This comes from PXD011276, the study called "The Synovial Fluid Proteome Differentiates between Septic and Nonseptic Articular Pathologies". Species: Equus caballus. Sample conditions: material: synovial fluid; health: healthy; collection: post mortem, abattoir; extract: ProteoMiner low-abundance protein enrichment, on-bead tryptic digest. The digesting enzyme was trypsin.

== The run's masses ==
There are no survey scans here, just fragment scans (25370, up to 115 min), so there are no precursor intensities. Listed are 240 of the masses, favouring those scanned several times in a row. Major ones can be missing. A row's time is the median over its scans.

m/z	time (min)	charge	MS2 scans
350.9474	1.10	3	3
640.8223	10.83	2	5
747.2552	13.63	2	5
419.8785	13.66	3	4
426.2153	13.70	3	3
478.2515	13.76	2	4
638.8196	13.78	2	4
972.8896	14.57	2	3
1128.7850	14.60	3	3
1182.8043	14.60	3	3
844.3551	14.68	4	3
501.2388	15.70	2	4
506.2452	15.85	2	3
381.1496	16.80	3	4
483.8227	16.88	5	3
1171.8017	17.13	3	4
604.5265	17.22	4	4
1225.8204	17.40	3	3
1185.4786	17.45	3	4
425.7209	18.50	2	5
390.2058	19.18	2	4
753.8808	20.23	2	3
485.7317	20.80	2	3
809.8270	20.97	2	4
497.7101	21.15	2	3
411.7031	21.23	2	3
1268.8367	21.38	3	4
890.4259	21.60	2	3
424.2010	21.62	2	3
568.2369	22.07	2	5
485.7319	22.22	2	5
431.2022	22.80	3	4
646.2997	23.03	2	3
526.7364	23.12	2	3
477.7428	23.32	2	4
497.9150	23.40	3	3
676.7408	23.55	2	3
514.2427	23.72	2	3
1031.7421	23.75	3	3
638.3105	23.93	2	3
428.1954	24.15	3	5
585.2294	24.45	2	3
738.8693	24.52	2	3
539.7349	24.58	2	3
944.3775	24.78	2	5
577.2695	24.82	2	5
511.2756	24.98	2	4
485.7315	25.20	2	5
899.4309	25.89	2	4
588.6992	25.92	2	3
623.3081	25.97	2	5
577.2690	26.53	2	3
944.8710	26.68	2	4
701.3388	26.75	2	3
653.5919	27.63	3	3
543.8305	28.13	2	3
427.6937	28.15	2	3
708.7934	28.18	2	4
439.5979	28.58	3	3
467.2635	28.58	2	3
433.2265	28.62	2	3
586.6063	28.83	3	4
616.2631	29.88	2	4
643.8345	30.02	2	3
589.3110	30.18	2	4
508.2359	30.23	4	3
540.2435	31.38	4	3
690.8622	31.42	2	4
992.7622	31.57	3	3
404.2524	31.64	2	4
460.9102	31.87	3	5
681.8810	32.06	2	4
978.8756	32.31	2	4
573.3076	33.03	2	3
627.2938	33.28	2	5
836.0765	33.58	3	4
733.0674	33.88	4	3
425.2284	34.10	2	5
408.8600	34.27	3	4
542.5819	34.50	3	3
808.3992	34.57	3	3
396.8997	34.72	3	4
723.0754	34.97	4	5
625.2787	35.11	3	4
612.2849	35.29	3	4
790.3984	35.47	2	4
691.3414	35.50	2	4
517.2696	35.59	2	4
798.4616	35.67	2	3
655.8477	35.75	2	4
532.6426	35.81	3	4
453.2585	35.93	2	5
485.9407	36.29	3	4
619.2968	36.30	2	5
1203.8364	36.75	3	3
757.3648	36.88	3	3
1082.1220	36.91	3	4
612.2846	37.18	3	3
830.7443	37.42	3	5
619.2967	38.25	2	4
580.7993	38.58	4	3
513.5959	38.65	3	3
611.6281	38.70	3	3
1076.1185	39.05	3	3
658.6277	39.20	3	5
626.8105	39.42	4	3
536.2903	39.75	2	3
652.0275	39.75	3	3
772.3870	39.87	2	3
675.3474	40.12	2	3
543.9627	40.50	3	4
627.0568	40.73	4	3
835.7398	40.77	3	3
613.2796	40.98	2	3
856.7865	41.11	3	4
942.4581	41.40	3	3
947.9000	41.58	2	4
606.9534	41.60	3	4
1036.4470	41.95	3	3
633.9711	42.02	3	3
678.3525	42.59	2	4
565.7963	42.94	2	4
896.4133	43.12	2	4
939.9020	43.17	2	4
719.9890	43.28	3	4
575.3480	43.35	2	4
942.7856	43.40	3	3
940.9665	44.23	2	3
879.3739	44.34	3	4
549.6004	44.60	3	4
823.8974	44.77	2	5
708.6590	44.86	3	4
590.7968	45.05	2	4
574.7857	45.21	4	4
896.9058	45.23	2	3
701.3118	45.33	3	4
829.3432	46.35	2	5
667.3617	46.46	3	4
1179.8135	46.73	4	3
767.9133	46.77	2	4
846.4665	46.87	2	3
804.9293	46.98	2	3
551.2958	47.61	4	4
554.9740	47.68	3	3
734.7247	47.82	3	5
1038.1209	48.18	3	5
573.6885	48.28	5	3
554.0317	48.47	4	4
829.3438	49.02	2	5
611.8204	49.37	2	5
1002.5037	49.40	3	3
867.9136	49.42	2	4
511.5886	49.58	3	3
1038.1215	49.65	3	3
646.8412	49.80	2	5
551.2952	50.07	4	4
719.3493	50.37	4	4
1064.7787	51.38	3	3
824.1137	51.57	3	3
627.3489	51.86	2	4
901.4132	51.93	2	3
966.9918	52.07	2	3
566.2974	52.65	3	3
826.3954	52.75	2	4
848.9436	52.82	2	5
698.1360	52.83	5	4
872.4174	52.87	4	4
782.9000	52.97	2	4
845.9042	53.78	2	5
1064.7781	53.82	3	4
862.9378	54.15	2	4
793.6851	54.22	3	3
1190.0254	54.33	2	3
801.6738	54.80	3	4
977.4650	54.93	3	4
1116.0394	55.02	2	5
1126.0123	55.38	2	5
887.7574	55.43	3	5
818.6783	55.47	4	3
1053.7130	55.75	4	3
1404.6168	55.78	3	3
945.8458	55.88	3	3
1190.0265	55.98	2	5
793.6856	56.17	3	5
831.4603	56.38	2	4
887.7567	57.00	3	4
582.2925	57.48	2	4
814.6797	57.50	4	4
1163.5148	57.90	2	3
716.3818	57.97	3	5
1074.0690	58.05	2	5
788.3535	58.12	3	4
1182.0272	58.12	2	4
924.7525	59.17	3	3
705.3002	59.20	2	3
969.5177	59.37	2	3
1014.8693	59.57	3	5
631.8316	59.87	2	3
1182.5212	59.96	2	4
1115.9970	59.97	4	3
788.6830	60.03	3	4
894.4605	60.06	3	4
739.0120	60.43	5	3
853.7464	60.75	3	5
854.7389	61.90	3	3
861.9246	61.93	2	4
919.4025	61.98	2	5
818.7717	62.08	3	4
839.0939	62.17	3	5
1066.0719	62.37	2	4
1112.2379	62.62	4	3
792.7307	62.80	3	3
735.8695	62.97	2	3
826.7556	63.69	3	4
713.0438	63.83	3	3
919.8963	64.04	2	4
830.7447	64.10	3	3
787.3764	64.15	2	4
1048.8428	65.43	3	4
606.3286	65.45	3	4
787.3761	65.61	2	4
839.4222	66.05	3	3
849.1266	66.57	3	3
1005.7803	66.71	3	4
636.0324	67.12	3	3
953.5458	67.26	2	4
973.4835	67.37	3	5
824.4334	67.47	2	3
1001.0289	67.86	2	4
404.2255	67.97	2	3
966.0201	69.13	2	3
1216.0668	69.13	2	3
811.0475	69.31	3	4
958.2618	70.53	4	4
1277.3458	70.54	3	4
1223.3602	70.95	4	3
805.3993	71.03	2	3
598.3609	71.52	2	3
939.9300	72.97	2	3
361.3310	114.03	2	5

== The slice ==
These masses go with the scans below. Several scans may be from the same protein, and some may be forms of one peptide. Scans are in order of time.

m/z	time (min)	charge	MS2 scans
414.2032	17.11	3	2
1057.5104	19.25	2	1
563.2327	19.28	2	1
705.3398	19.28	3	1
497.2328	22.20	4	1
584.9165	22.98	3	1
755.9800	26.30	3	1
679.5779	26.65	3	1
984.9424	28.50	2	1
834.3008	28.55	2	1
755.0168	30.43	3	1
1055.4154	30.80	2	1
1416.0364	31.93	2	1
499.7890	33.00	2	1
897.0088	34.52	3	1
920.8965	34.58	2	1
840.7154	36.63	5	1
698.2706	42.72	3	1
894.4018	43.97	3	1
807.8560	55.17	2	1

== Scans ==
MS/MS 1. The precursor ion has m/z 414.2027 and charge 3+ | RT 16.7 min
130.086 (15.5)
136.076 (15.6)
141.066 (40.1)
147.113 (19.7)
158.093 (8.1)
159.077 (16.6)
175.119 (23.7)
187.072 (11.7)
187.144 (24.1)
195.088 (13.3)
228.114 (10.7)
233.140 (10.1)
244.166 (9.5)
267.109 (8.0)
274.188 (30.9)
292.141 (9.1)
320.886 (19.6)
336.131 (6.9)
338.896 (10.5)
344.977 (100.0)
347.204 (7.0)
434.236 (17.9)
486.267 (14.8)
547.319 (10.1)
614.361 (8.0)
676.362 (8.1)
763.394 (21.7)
Labelled peaks:
ion	m/z
y1 +R	175.119
y3 +AT	347.204
y4 +S	434.236
y5 +I	547.319
y6 +E	676.362
y7 +S	763.394
b2 +AD	187.072
y1-NH3	158.093
a2	159.077
internal PGH	292.141
Call: ADPGHSEISATR
Confidence: 99%
Not ruled out: none
From: Chordin like 2 (CHRDL2, A0A3Q2I865)

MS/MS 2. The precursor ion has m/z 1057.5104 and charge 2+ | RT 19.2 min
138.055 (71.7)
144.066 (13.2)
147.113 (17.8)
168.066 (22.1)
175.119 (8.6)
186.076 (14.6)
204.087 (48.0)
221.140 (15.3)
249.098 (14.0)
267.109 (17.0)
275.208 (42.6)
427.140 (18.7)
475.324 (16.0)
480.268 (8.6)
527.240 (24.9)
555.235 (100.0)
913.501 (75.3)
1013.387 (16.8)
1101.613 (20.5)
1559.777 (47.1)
Labelled peaks:
ion	m/z
y1 +K	147.113
y2 +K	275.208
y4 +SI	475.324
y10	1101.613
y14	1559.777
b4	555.235
b8	1013.387
a4	527.240
internal EH-H2O	249.098
internal EH	267.109
internal C[+57.0215]EH	427.140
Call: KC[+57.0215]EHPNSC[+57.0215]PLSAEESIKK
Confidence: 90%
Not ruled out: none
From: Integrin beta-like protein 1 (ITGBL1, A0A9L0SZM1)

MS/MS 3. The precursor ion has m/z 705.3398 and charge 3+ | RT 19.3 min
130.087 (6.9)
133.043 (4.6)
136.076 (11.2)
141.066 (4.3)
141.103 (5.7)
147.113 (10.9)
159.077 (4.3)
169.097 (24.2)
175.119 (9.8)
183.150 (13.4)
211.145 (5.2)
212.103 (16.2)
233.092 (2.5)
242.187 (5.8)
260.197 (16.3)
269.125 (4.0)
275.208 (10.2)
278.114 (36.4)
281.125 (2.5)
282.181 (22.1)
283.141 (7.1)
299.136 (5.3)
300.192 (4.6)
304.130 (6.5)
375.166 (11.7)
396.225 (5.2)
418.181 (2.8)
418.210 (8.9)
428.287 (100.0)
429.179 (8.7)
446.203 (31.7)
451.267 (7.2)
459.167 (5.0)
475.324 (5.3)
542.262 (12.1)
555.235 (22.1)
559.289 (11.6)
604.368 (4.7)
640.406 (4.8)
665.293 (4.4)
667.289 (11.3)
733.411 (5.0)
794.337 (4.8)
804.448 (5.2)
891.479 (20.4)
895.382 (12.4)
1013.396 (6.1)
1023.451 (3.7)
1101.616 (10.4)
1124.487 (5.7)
Same neutral mass as scan 2, in a different charge state and at about the same time. Shared peaks include that scan's b4, b8, y1, y2, y4 and y10.
Labelled peaks:
ion	m/z
y1 +K	147.113
y2 +K	275.208
y4 +SI	475.324
y5 +E	604.368
y6 +E	733.411
y7 +A	804.448
y8 +S	891.479
y10 +PL	1101.616
b3 +KC[+57.0215]E	418.181
b4 +H	555.235
b8	1013.396
y1-NH3	130.087
imm C(cam)	133.043
Call: KC[+57.0215]EHPNSC[+57.0215]PLSAEESIKK
Confidence: 99%
Not ruled out: none
From: Integrin beta-like protein 1 (ITGBL1, A0A9L0SZM1)

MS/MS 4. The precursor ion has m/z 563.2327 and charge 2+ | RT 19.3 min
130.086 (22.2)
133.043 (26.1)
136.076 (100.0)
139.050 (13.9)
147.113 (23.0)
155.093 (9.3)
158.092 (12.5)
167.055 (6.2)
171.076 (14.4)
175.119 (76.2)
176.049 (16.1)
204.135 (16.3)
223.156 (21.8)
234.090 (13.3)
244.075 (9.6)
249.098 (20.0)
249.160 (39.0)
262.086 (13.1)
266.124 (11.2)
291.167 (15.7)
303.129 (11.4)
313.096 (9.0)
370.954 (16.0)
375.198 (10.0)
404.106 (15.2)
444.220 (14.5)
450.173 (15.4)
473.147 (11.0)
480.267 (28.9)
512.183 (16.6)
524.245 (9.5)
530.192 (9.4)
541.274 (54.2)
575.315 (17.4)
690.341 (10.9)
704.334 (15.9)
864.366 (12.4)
Labelled peaks:
ion	m/z
y1 +R	175.119
y4 +PGD	444.220
y5 +P	541.274
y6 +Y	704.334
y7 +C[+57.0215]	864.366
b2 +C[+57.0215]T	262.086
y1-NH3	158.092
y5-NH3	524.245
b2-H2O	244.075
b3-H2O	404.106
a1	133.043
a2	234.090
imm Y	136.076
Call: C[+57.0215]TC[+57.0215]YPPGDR
Confidence: 90%
Not ruled out: none
From: Integrin beta-like protein 1 (ITGBL1, A0A9L0SZM1)

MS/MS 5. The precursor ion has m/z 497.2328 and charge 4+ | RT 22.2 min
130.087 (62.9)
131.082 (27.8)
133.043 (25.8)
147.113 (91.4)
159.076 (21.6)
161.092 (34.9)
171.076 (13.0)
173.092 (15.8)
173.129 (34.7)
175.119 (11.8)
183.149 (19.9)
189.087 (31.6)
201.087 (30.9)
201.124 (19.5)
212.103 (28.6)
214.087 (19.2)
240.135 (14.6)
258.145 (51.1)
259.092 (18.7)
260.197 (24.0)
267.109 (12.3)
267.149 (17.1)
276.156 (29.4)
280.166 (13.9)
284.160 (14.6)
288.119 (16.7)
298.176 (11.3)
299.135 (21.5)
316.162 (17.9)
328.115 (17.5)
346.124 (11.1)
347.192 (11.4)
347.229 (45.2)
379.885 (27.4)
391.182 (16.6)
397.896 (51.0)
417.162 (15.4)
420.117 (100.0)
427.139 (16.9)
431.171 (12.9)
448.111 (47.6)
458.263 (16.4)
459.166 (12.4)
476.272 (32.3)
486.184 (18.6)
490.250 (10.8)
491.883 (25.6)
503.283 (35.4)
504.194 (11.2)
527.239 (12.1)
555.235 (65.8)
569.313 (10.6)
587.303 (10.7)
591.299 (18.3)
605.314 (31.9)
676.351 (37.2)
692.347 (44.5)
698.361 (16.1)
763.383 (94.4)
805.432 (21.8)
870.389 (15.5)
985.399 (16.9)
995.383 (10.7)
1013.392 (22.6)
Relative to scan 3, the neutral mass is about 128.10 Da lighter. Recurring here: that scan's b4, b8 and y1. Shifted by that mass: scan 3's y4 to 347.229 (y3 here), y5 to 476.272 (y4 here), y6 to 605.314 (y5 here), y7 to 676.351 (y6 here), y8 to 763.383 (y7 here).
Labelled peaks:
ion	m/z
y1 +K	147.113
y2 +I	260.197
y3 +S	347.229
y4 +E	476.272
y5 +E	605.314
y6 +A	676.351
y7 +S	763.383
b4	555.235
b8	1013.392
y1-NH3	130.087
y4-H2O	458.263
y5-H2O	587.303
b8-H2O	995.383
a4	527.239
a8	985.399
internal PLS-H2O	280.166
internal SAE	288.119
internal PLS	298.176
internal PNS	299.135
internal EES-H2O	328.115
internal EES	346.124
internal SAEE	417.162
internal C[+57.0215]EH	427.139
internal PNSC[+57.0215]	459.166
imm C(cam)	133.043
Call: KC[+57.0215]EHPNSC[+57.0215]PLSAEESIK
Confidence: 99%
Not ruled out: none
From: Integrin beta-like protein 1 (ITGBL1, A0A9L0SZM1)

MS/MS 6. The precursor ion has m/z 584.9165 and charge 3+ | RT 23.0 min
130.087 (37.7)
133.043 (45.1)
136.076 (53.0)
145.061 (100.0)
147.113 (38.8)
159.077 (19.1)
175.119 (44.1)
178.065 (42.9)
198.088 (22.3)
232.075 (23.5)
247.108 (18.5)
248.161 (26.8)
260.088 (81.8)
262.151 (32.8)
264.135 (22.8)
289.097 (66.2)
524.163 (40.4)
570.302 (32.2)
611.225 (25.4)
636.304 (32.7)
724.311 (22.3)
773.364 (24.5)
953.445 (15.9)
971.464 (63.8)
Labelled peaks:
ion	m/z
y1 +K	147.113
y2 +T	248.161
y5 +C[+57.0215]DL	636.304
y6 +H	773.364
y8 +PT	971.464
b2 +SG	145.061
b3 +D	260.088
y1-NH3	130.087
y8-H2O	953.445
internal AC[+57.0215]	232.075
internal C[+57.0215]Q	289.097
internal PTHC[+57.0215]D	611.225
internal PTHC[+57.0215]DL	724.311
imm C(cam)	133.043
imm Y	136.076
Call: SGDAC[+57.0215]QYPTHC[+57.0215]DLTK
Confidence: 99%
Not ruled out: none
From: Integrin beta-like protein 1 (ITGBL1, A0A9L0SZM1)

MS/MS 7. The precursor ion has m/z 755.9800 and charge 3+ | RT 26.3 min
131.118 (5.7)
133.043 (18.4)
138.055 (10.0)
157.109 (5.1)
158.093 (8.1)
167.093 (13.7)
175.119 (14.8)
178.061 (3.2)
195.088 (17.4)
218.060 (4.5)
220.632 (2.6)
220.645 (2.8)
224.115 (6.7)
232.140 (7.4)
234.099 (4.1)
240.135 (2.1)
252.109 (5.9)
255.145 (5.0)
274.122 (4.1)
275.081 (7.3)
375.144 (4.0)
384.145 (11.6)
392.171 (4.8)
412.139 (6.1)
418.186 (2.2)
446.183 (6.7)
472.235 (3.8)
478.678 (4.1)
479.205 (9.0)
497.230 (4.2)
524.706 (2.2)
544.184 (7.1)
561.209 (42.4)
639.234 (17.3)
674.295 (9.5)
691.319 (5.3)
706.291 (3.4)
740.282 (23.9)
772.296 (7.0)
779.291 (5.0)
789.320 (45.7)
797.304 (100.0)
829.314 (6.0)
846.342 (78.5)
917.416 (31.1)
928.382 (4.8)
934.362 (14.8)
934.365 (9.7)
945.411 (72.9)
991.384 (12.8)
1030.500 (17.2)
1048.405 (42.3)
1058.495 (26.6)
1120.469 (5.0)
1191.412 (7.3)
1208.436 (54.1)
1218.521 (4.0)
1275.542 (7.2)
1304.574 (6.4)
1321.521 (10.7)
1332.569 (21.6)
Labelled peaks:
ion	m/z
y1 +R	175.119
y2 +G	232.140
y3 +C[+57.0215]	392.171
y4 +S	479.205
y5 +C[+57.0215]	639.234
y6 +T	740.282
y7 +G	797.304
y8 +H	934.362
y9 +G	991.384
y10 +G	1048.405
y10(2+)	524.706
y11 +C[+57.0215]	1208.436
y12 +I	1321.521
b3 +RC[+57.0215]E	446.183
b4 +D	561.209
b5 +L	674.295
b6 +D	789.320
b7 +G	846.342
b8 +V	945.411
b9 +I	1058.495
b10 +C[+57.0215]	1218.521
b11 +G	1275.542
b12 +G	1332.569
y1-H2O	157.109
y1-NH3	158.093
y3-NH3	375.144
y7-H2O	779.291
y11-NH3	1191.412
b4-NH3	544.184
b6-NH3	772.296
b7-NH3	829.314
b8-NH3	928.382
a3	418.186
a8	917.416
a9	1030.500
a12	1304.574
internal GH-CO	167.093
internal GH	195.088
internal C[+57.0215]G	218.060
internal GGH	252.109
internal IC[+57.0215]	274.122
internal C[+57.0215]GG	275.081
internal C[+57.0215]GGH	412.139
imm C(cam)	133.043
Call: RC[+57.0215]EDLDGVIC[+57.0215]GGHGTC[+57.0215]SC[+57.0215]GR
Confidence: 99%
Not ruled out: none
From: Integrin beta-like protein 1 (ITGBL1, A0A9L0SZM1)

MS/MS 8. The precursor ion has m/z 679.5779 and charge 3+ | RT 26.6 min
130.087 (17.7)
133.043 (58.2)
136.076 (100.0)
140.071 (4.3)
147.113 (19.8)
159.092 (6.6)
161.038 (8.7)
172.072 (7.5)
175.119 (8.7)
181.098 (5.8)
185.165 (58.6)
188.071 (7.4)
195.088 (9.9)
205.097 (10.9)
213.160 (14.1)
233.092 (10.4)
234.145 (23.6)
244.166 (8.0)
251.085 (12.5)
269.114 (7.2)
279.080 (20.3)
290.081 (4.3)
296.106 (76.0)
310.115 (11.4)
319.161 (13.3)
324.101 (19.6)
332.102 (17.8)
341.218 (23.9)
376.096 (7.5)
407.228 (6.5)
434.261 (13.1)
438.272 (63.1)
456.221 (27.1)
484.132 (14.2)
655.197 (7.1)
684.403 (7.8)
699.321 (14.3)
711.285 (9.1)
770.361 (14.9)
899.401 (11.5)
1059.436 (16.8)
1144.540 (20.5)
Labelled peaks:
ion	m/z
y1 +K	147.113
y3 +GD	319.161
y4 +H	456.221
y6 +GW	699.321
y7 +A	770.361
y8 +E	899.401
y9 +C[+57.0215]	1059.436
b2 +C[+57.0215]Y	324.101
b3 +C[+57.0215]	484.132
b5 +GN	655.197
y1-NH3	130.087
a1	133.043
a2	296.106
internal GN	172.072
internal HG	195.088
internal C[+57.0215]E	290.081
internal HGD	310.115
internal C[+57.0215]GN	332.102
imm Y	136.076
imm W	159.092
Call: C[+57.0215]YC[+57.0215]GNC[+57.0215]YC[+57.0215]EAGWHGDK
Confidence: 99%
Not ruled out: none
From: Integrin beta-like protein 1 (ITGBL1, A0A9L0SZM1)

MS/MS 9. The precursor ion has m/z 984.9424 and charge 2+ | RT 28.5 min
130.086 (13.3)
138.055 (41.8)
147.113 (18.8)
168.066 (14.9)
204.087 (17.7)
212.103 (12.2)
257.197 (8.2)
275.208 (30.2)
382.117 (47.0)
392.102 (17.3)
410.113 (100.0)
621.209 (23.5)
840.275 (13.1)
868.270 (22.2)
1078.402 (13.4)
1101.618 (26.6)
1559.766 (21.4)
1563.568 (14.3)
Labelled peaks:
ion	m/z
y1 +K	147.113
y2 +K	275.208
y10	1101.618
y14	1559.766
b3 +C[+39.9949]EH	410.113
b5 +PN	621.209
b7 +SC[+57.0215]	868.270
b9 +PL	1078.402
y1-NH3	130.086
y2-H2O	257.197
b3-H2O	392.102
a3	382.117
a7	840.275
internal PN	212.103
Call: C[+39.9949]EHPNSC[+57.0215]PLSAEESIKK
Confidence: 40%
Not ruled out: something unlisted [60%]
From: Integrin beta-like protein 1 (ITGBL1, A0A9L0SZM1), if the peptide is right

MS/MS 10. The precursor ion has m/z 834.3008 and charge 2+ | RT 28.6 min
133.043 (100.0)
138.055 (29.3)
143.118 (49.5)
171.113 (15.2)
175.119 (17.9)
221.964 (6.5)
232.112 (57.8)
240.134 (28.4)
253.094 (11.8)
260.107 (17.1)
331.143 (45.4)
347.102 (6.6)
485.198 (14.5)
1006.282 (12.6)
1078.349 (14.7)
Labelled peaks:
ion	m/z
y4	485.198
y9	1078.349
b2 +GI	171.113
b3 +C[+57.0215]	331.143
a2	143.118
internal C[+57.0215]GE	347.102
imm C(cam)	133.043
Call: GIC[+57.0215]VC[+57.0215]GEC[+57.0215]SC[+57.0215]HDVD
Confidence: 90%
Not ruled out: none
From: Integrin beta-like protein 1 (ITGBL1, A0A9L0SZM1)

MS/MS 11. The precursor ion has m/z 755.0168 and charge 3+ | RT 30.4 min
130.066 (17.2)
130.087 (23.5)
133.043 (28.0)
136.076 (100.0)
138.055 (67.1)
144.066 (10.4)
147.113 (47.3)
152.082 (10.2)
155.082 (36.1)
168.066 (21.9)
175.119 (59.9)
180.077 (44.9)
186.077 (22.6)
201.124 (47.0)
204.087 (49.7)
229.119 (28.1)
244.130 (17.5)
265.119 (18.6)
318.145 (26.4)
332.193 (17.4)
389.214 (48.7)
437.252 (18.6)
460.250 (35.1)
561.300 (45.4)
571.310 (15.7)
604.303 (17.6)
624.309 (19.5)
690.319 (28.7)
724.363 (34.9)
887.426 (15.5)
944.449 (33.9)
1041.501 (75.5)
Labelled peaks:
ion	m/z
y1 +K	147.113
y3 +GQ	332.193
y4 +G	389.214
y5 +A	460.250
y6 +T	561.300
y7 +Y	724.363
y8 +Y	887.426
y9 +G	944.449
y10 +P	1041.501
b2 +VE	229.119
b5 +DKV	571.310
y1-NH3	130.087
a2	201.124
internal PG	155.082
internal DK	244.130
internal YT	265.119
internal PGY	318.145
imm C(cam)	133.043
imm Y	136.076
Call: VEDKVQYEC[+57.0215]APGYYTAGGQK
Confidence: 99%
Not ruled out: none
From: Coagulation factor XIII B chain (F13B, A0A9L0S2P1)

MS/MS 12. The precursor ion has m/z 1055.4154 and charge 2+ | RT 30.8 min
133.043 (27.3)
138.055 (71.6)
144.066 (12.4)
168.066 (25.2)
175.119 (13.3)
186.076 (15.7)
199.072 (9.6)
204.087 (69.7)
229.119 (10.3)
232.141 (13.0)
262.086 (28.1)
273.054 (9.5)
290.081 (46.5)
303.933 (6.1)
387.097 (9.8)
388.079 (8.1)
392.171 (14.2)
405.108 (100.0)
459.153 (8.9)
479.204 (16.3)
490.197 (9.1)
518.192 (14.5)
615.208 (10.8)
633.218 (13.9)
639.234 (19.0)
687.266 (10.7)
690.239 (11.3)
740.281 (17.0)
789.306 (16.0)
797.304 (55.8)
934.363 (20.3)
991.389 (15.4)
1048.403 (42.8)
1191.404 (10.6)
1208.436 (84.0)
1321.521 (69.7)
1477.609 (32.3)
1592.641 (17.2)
Against scan 7, the neutral mass is about 156.10 Da lighter. Shared peaks include scan 7's y5, y6, y7, y8, y9, y10, y11 and y12. Moved by the same mass: that scan's b3 to 290.081 (b2 here), b4 to 405.108 (b3 here), b5 to 518.192 (b4 here), b6 to 633.218 (b5 here), b7 to 690.239 (b6 here).
Labelled peaks:
ion	m/z
y1 +R	175.119
y2 +G	232.141
y3 +C[+57.0215]	392.171
y4 +S	479.204
y5 +C[+57.0215]	639.234
y6 +T	740.281
y7 +G	797.304
y8 +H	934.363
y9 +G	991.389
y10 +G	1048.403
y11 +C[+57.0215]	1208.436
y12 +I	1321.521
y14 +GV	1477.609
y15 +D	1592.641
b2 +C[+57.0215]E	290.081
b3 +D	405.108
b4 +L	518.192
b5 +D	633.218
b6 +G	690.239
b7 +V	789.306
y11-NH3	1191.404
b3-H2O	387.097
b5-H2O	615.208
a1	133.043
a2	262.086
a4	490.197
internal DL	229.119
Call: C[+57.0215]EDLDGVIC[+57.0215]GGHGTC[+57.0215]SC[+57.0215]GR
Confidence: 99%
Not ruled out: none
From: Integrin beta-like protein 1 (ITGBL1, A0A9L0SZM1)

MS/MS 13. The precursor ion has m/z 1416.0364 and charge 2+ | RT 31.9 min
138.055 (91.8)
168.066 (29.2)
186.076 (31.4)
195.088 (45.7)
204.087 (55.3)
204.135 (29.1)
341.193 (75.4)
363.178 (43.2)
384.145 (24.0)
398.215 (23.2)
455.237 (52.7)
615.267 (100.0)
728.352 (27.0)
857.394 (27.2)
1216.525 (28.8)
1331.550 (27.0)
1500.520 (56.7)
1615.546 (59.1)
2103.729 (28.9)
Labelled peaks:
ion	m/z
y2 +GK	204.135
y3 +H	341.193
y4 +G	398.215
y5 +G	455.237
y6 +C[+57.0215]	615.267
y7 +I	728.352
y8 +E	857.394
y11 +ETE	1216.525
y12 +D	1331.550
b11	1500.520
b12 +D	1615.546
b16	2103.729
internal GH	195.088
Call: FC[+57.0215]EC[+57.0215]DDREC[+57.0215]IDDETEEIC[+57.0215]GGHGK
Confidence: 90%
Not ruled out: none
From: Integrin beta-like protein 1 (ITGBL1, A0A9L0SZM1)

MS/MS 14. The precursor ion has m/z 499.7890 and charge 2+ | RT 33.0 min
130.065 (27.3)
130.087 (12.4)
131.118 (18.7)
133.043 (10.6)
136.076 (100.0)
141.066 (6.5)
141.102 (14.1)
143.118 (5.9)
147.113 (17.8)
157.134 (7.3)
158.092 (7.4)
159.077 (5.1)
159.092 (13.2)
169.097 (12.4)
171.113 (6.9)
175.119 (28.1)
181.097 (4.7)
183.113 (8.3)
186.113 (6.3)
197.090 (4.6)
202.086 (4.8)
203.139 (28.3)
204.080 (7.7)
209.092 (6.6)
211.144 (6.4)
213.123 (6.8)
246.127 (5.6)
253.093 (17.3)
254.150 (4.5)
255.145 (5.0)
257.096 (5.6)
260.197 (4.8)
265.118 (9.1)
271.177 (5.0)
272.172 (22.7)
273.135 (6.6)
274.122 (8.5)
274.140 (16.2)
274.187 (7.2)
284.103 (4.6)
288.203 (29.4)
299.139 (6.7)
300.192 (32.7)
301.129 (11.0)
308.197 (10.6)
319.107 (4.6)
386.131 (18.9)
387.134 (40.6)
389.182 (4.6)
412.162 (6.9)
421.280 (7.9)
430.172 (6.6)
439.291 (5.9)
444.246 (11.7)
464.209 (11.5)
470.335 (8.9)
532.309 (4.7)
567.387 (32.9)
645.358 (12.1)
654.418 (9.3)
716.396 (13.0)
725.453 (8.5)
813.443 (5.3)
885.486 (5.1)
Labelled peaks:
ion	m/z
y1 +K	147.113
y2 +I	260.197
y4 +PL	470.335
y5 +P	567.387
y6 +S	654.418
y7 +A	725.453
y8 +C[+57.0215]	885.486
b2 +IC[+57.0215]	274.122
y1-NH3	130.087
a2	246.127
imm C(cam)	133.043
Call: IC[+57.0215]ASPPLIK
Confidence: 90%
Not ruled out: none
From: Coagulation factor XIII B chain (F13B, A0A9L0S2P1)

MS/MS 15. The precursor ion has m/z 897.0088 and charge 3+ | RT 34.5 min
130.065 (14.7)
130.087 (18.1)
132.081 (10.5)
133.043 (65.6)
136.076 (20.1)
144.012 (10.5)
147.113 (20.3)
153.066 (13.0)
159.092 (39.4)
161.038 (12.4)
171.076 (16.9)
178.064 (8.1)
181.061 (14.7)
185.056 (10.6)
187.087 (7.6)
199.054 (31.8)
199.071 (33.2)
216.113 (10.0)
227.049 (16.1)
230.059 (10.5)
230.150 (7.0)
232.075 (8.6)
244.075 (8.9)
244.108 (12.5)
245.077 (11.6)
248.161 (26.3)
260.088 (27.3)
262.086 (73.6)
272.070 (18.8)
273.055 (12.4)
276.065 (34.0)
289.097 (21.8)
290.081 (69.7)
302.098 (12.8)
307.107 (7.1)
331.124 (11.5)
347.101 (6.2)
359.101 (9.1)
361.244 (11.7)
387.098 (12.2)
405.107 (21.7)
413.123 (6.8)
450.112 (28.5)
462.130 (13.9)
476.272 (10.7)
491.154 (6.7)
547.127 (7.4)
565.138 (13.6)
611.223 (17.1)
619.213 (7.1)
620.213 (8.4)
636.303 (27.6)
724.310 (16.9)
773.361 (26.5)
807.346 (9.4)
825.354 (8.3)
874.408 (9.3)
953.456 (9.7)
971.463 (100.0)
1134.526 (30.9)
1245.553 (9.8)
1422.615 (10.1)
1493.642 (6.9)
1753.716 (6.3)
Relative to scan 6, this peptide measures about 936.28 Da heavier. Shared peaks include scan 6's y1, y2, y5, y6 and y8.
Labelled peaks:
ion	m/z
y1 +K	147.113
y2 +T	248.161
y3 +L	361.244
y4 +D	476.272
y5 +C[+57.0215]	636.303
y6 +H	773.361
y7 +T	874.408
y8 +P	971.463
y9 +Y	1134.526
y11 +C[+57.0215]Q	1422.615
y12 +A	1493.642
b2 +C[+57.0215]E	290.081
b3 +C[+57.0215]	450.112
b4 +D	565.138
y1-NH3	130.087
y2-H2O	230.150
y8-H2O	953.456
y10-NH3	1245.553
b2-H2O	272.070
b4-H2O	547.127
a1	133.043
a2	262.086
internal GW-CO	216.113
internal AC[+57.0215]	232.075
internal GW	244.108
internal DE	245.077
internal SGD	260.088
internal C[+57.0215]D	276.065
internal C[+57.0215]Q	289.097
internal DEG	302.098
internal SGDA	331.124
internal DAC[+57.0215]	347.101
internal EC[+57.0215]D-H2O	387.098
internal EC[+57.0215]D	405.107
internal HC[+57.0215]D	413.123
internal C[+57.0215]DEG	462.130
internal PTHC[+57.0215]D	611.223
internal PTHC[+57.0215]DL	724.310
imm Y	136.076
imm W	159.092
Call: C[+57.0215]EC[+57.0215]DEGWSGDAC[+57.0215]QYPTHC[+57.0215]DLTK
Confidence: 99%
Not ruled out: none
From: Integrin beta-like protein 1 (ITGBL1, A0A9L0SZM1)

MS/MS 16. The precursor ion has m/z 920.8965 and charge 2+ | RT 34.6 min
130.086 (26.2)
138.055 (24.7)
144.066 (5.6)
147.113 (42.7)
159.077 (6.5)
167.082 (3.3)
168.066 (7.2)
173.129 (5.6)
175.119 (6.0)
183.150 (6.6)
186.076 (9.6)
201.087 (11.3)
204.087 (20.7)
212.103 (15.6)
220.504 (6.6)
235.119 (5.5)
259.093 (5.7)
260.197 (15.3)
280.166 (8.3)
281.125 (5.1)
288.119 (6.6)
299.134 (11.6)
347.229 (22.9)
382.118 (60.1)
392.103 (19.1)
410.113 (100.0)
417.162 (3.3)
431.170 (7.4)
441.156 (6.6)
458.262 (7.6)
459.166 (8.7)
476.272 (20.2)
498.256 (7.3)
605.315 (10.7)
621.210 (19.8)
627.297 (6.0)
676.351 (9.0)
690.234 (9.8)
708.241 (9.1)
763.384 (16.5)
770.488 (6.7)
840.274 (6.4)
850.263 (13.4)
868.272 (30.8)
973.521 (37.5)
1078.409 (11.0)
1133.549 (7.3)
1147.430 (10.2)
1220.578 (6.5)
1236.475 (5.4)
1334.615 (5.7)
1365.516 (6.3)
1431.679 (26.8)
Against scan 5, the neutral mass is about 145.12 Da lighter. The peaks in common include that scan's y1, y2, y3, y4, y5, y6 and y7. Shifted by that mass: scan 5's b4 to 410.113 (b3 here), b8 to 868.272 (b7 here).
Labelled peaks:
ion	m/z
y1 +K	147.113
y2 +I	260.197
y3 +S	347.229
y4 +E	476.272
y5 +E	605.315
y6 +A	676.351
y7 +S	763.384
y9 +PL	973.521
y10 +C[+57.0215]	1133.549
y11 +S	1220.578
y12 +N	1334.615
y13 +P	1431.679
b3 +C[+39.9949]EH	410.113
b5 +PN	621.210
b6 +S	708.241
b7 +C[+57.0215]	868.272
b9 +PL	1078.409
b11 +SA	1236.475
b12 +E	1365.516
y1-NH3	130.086
y4-H2O	458.262
b3-H2O	392.103
b6-H2O	690.234
b7-H2O	850.263
b10-H2O	1147.430
a3	382.118
a7	840.274
internal SA	159.077
internal AE	201.087
internal PN	212.103
internal HP	235.119
internal EE	259.093
internal PNS-H2O	281.125
internal SAE	288.119
internal PNS	299.134
internal SAEE	417.162
internal PNSC[+57.0215]	459.166
internal PLSAE	498.256
internal PLSAEE	627.297
Call: C[+39.9949]EHPNSC[+57.0215]PLSAEESIK
Confidence: 70%
Not ruled out: something unlisted [30%]
From: Integrin beta-like protein 1 (ITGBL1, A0A9L0SZM1), if the peptide is right

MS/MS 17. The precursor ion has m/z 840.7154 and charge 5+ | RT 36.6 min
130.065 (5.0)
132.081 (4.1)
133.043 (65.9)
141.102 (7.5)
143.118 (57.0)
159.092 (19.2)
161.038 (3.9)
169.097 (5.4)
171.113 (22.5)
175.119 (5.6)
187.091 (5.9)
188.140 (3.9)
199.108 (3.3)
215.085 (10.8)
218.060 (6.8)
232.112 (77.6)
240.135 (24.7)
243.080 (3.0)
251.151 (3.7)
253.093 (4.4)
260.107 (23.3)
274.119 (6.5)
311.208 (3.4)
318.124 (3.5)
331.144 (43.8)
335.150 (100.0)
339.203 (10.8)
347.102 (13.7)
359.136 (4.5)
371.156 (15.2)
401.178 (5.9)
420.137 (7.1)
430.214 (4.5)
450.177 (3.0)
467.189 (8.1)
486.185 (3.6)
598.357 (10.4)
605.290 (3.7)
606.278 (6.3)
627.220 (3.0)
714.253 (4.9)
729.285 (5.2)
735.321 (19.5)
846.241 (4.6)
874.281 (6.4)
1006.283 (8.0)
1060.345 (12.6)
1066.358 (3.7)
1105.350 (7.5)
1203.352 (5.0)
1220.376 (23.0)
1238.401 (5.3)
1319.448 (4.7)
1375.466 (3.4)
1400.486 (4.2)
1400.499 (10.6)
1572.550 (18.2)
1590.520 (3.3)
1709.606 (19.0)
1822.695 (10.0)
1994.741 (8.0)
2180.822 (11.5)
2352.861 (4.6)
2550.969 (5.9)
Labelled peaks:
ion	m/z
y1 +R	175.119
y2 +C[+57.0215]	335.150
y3 +D	450.177
y4 +R	606.278
y5 +E	735.321
y10	1400.499
y12 +GD	1572.550
y13 +H	1709.606
y14 +I	1822.695
y16 +GD	1994.741
y17 +W	2180.822
y19 +GD	2352.861
y21 +PT	2550.969
b2 +GI	171.113
b3 +C[+57.0215]	331.144
b4 +V	430.214
y2-NH3	318.124
a2	143.118
internal PT	199.108
internal C[+57.0215]G	218.060
internal C[+57.0215]V-CO	232.112
internal IH	251.151
internal HD	253.093
internal C[+57.0215]V	260.107
internal C[+57.0215]GE	347.102
internal GDW	359.136
internal DPTG	371.156
internal DER	401.178
internal C[+57.0215]VC[+57.0215]	420.137
internal HDVD	467.189
imm C(cam)	133.043
imm W	159.092
Call: GIC[+57.0215]VC[+57.0215]GEC[+57.0215]SC[+57.0215]HDVDPTGDWGDIHGDTC[+57.0215]EC[+57.0215]DERDC[+57.0215]R
Confidence: 90%
Not ruled out: none
From: Integrin beta-like protein 1 (ITGBL1, A0A9L0SZM1)

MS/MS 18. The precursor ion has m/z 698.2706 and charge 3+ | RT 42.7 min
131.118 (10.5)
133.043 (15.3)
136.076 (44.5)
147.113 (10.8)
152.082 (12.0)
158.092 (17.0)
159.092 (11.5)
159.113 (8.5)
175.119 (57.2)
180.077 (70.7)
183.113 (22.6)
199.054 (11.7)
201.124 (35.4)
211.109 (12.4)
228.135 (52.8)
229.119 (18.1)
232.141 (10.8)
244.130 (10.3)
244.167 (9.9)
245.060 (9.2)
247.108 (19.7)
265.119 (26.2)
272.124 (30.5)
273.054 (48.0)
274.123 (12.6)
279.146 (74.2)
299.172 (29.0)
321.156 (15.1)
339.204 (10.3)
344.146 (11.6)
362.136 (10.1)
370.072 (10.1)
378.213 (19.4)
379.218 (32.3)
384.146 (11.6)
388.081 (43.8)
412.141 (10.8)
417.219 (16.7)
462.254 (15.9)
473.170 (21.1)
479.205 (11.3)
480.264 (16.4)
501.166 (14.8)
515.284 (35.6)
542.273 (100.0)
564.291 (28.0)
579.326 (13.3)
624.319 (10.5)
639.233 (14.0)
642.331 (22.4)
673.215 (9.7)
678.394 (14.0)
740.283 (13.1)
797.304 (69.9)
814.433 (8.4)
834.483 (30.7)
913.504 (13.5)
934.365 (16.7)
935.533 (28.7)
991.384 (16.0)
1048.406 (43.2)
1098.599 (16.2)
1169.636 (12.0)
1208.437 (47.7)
Relative to scan 12, this peptide measures about 17.03 Da lighter. Recurring here: scan 12's y4, y5, y6, y7, y8, y9, y10 and y11. Shifted by that mass: scan 12's b2 to 273.054, b3 to 388.081, b4 to 501.166, b6 to 673.215.
Labelled peaks:
ion	m/z
y1 +R	175.119
y2 +G	232.141
y4 +SC[+57.0215]	479.205
y5 +C[+57.0215]	639.233
y6 +T	740.283
y7 +G	797.304
y8 +H	934.365
y9 +G	991.384
y10 +G	1048.406
y11 +C[+57.0215]	1208.437
b2 +C[+39.9949]E	273.054
b3 +D	388.081
b4 +L	501.166
b6 +DG	673.215
y1-NH3	158.092
b3-H2O	370.072
a2	245.060
a4	473.170
internal DGV	272.124
internal DLD	344.146
internal C[+57.0215]GGH	412.141
imm C(cam)	133.043
Call: C[+39.9949]EDLDGVIC[+57.0215]GGHGTC[+57.0215]SC[+57.0215]GR
Confidence: 75%
Not ruled out: something unlisted [25%]
From: Integrin beta-like protein 1 (ITGBL1, A0A9L0SZM1), if the peptide is right

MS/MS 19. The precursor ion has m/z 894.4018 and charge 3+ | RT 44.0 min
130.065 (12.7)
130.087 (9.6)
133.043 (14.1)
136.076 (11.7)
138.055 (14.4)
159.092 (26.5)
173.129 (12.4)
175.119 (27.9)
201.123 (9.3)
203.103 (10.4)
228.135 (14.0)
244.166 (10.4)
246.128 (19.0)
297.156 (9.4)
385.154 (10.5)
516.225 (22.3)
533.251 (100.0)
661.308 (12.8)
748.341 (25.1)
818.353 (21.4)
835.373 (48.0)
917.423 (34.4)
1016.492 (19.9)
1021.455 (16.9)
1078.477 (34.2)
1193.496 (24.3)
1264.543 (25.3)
Labelled peaks:
ion	m/z
y1 +R	175.119
y4 +PTC[+57.0215]	533.251
y5 +Q	661.308
y6 +S	748.341
y7 +S	835.373
y8 +W	1021.455
y9 +G	1078.477
y10 +D	1193.496
y11 +A	1264.543
b2 +TT	203.103
b8	818.353
b9 +V	917.423
b10 +V	1016.492
y4-NH3	516.225
internal VQ	228.135
imm C(cam)	133.043
imm W	159.092
Call: TTGGKDEEVVQC[+57.0215]LADGWSSQPTC[+57.0215]R
Confidence: 99%
Not ruled out: none
From: Coagulation factor XIII B chain (F13B, A0A9L0S2P1)

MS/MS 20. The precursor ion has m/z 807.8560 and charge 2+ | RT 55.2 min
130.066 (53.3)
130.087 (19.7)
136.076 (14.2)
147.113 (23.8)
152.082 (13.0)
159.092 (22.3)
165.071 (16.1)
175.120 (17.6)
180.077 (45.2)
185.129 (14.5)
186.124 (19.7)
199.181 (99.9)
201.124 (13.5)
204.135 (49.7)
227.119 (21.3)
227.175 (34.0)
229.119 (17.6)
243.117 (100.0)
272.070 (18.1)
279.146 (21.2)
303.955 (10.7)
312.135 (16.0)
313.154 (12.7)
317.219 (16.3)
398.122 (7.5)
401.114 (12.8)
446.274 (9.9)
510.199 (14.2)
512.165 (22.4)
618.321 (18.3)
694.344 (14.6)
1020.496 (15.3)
Labelled peaks: no ion series assigned
Call: no confident match

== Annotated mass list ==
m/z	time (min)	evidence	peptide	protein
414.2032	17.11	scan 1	ADPGHSEISATR	CHRDL2
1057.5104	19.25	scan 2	KC[+57.0215]EHPNSC[+57.0215]PLSAEESIKK	ITGBL1
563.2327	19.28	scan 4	C[+57.0215]TC[+57.0215]YPPGDR	ITGBL1
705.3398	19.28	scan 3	KC[+57.0215]EHPNSC[+57.0215]PLSAEESIKK	ITGBL1
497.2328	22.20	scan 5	KC[+57.0215]EHPNSC[+57.0215]PLSAEESIK	ITGBL1
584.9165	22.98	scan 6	SGDAC[+57.0215]QYPTHC[+57.0215]DLTK	ITGBL1
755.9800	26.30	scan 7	RC[+57.0215]EDLDGVIC[+57.0215]GGHGTC[+57.0215]SC[+57.0215]GR	ITGBL1
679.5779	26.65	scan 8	C[+57.0215]YC[+57.0215]GNC[+57.0215]YC[+57.0215]EAGWHGDK	ITGBL1
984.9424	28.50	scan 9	C[+39.9949]EHPNSC[+57.0215]PLSAEESIKK (only a guess)	ITGBL1, if the peptide is right
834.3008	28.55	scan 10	GIC[+57.0215]VC[+57.0215]GEC[+57.0215]SC[+57.0215]HDVD	ITGBL1
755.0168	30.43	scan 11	VEDKVQYEC[+57.0215]APGYYTAGGQK	F13B
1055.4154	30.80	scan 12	C[+57.0215]EDLDGVIC[+57.0215]GGHGTC[+57.0215]SC[+57.0215]GR	ITGBL1
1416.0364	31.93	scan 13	FC[+57.0215]EC[+57.0215]DDREC[+57.0215]IDDETEEIC[+57.0215]GGHGK	ITGBL1
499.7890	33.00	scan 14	IC[+57.0215]ASPPLIK	F13B
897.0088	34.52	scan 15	C[+57.0215]EC[+57.0215]DEGWSGDAC[+57.0215]QYPTHC[+57.0215]DLTK	ITGBL1
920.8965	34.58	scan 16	C[+39.9949]EHPNSC[+57.0215]PLSAEESIK (uncertain)	ITGBL1, if the peptide is right
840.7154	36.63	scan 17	GIC[+57.0215]VC[+57.0215]GEC[+57.0215]SC[+57.0215]HDVDPTGDWGDIHGDTC[+57.0215]EC[+57.0215]DERDC[+57.0215]R	ITGBL1
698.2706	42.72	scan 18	C[+39.9949]EDLDGVIC[+57.0215]GGHGTC[+57.0215]SC[+57.0215]GR (uncertain)	ITGBL1, if the peptide is right
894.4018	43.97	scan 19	TTGGKDEEVVQC[+57.0215]LADGWSSQPTC[+57.0215]R	F13B
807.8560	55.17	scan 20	not assigned	-

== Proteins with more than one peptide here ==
- Scans 2, 3, 4, 5, 6, 7, 8, 10, 12, 13, 15 and 17: 11 peptides of Integrin beta-like protein 1 (ITGBL1, A0A9L0SZM1). These scans cover residues 115-136, 177-215, 243-277, 309-326, 346-354 and 367-386 of its 494 residues. Scans 9, 16 and 18 may belong here too.
- Scans 11, 14 and 19: 3 peptides of Coagulation factor XIII B chain (F13B, A0A9L0S2P1). These scans cover residues 178-201, 226-245 and 578-586 of its 727 residues.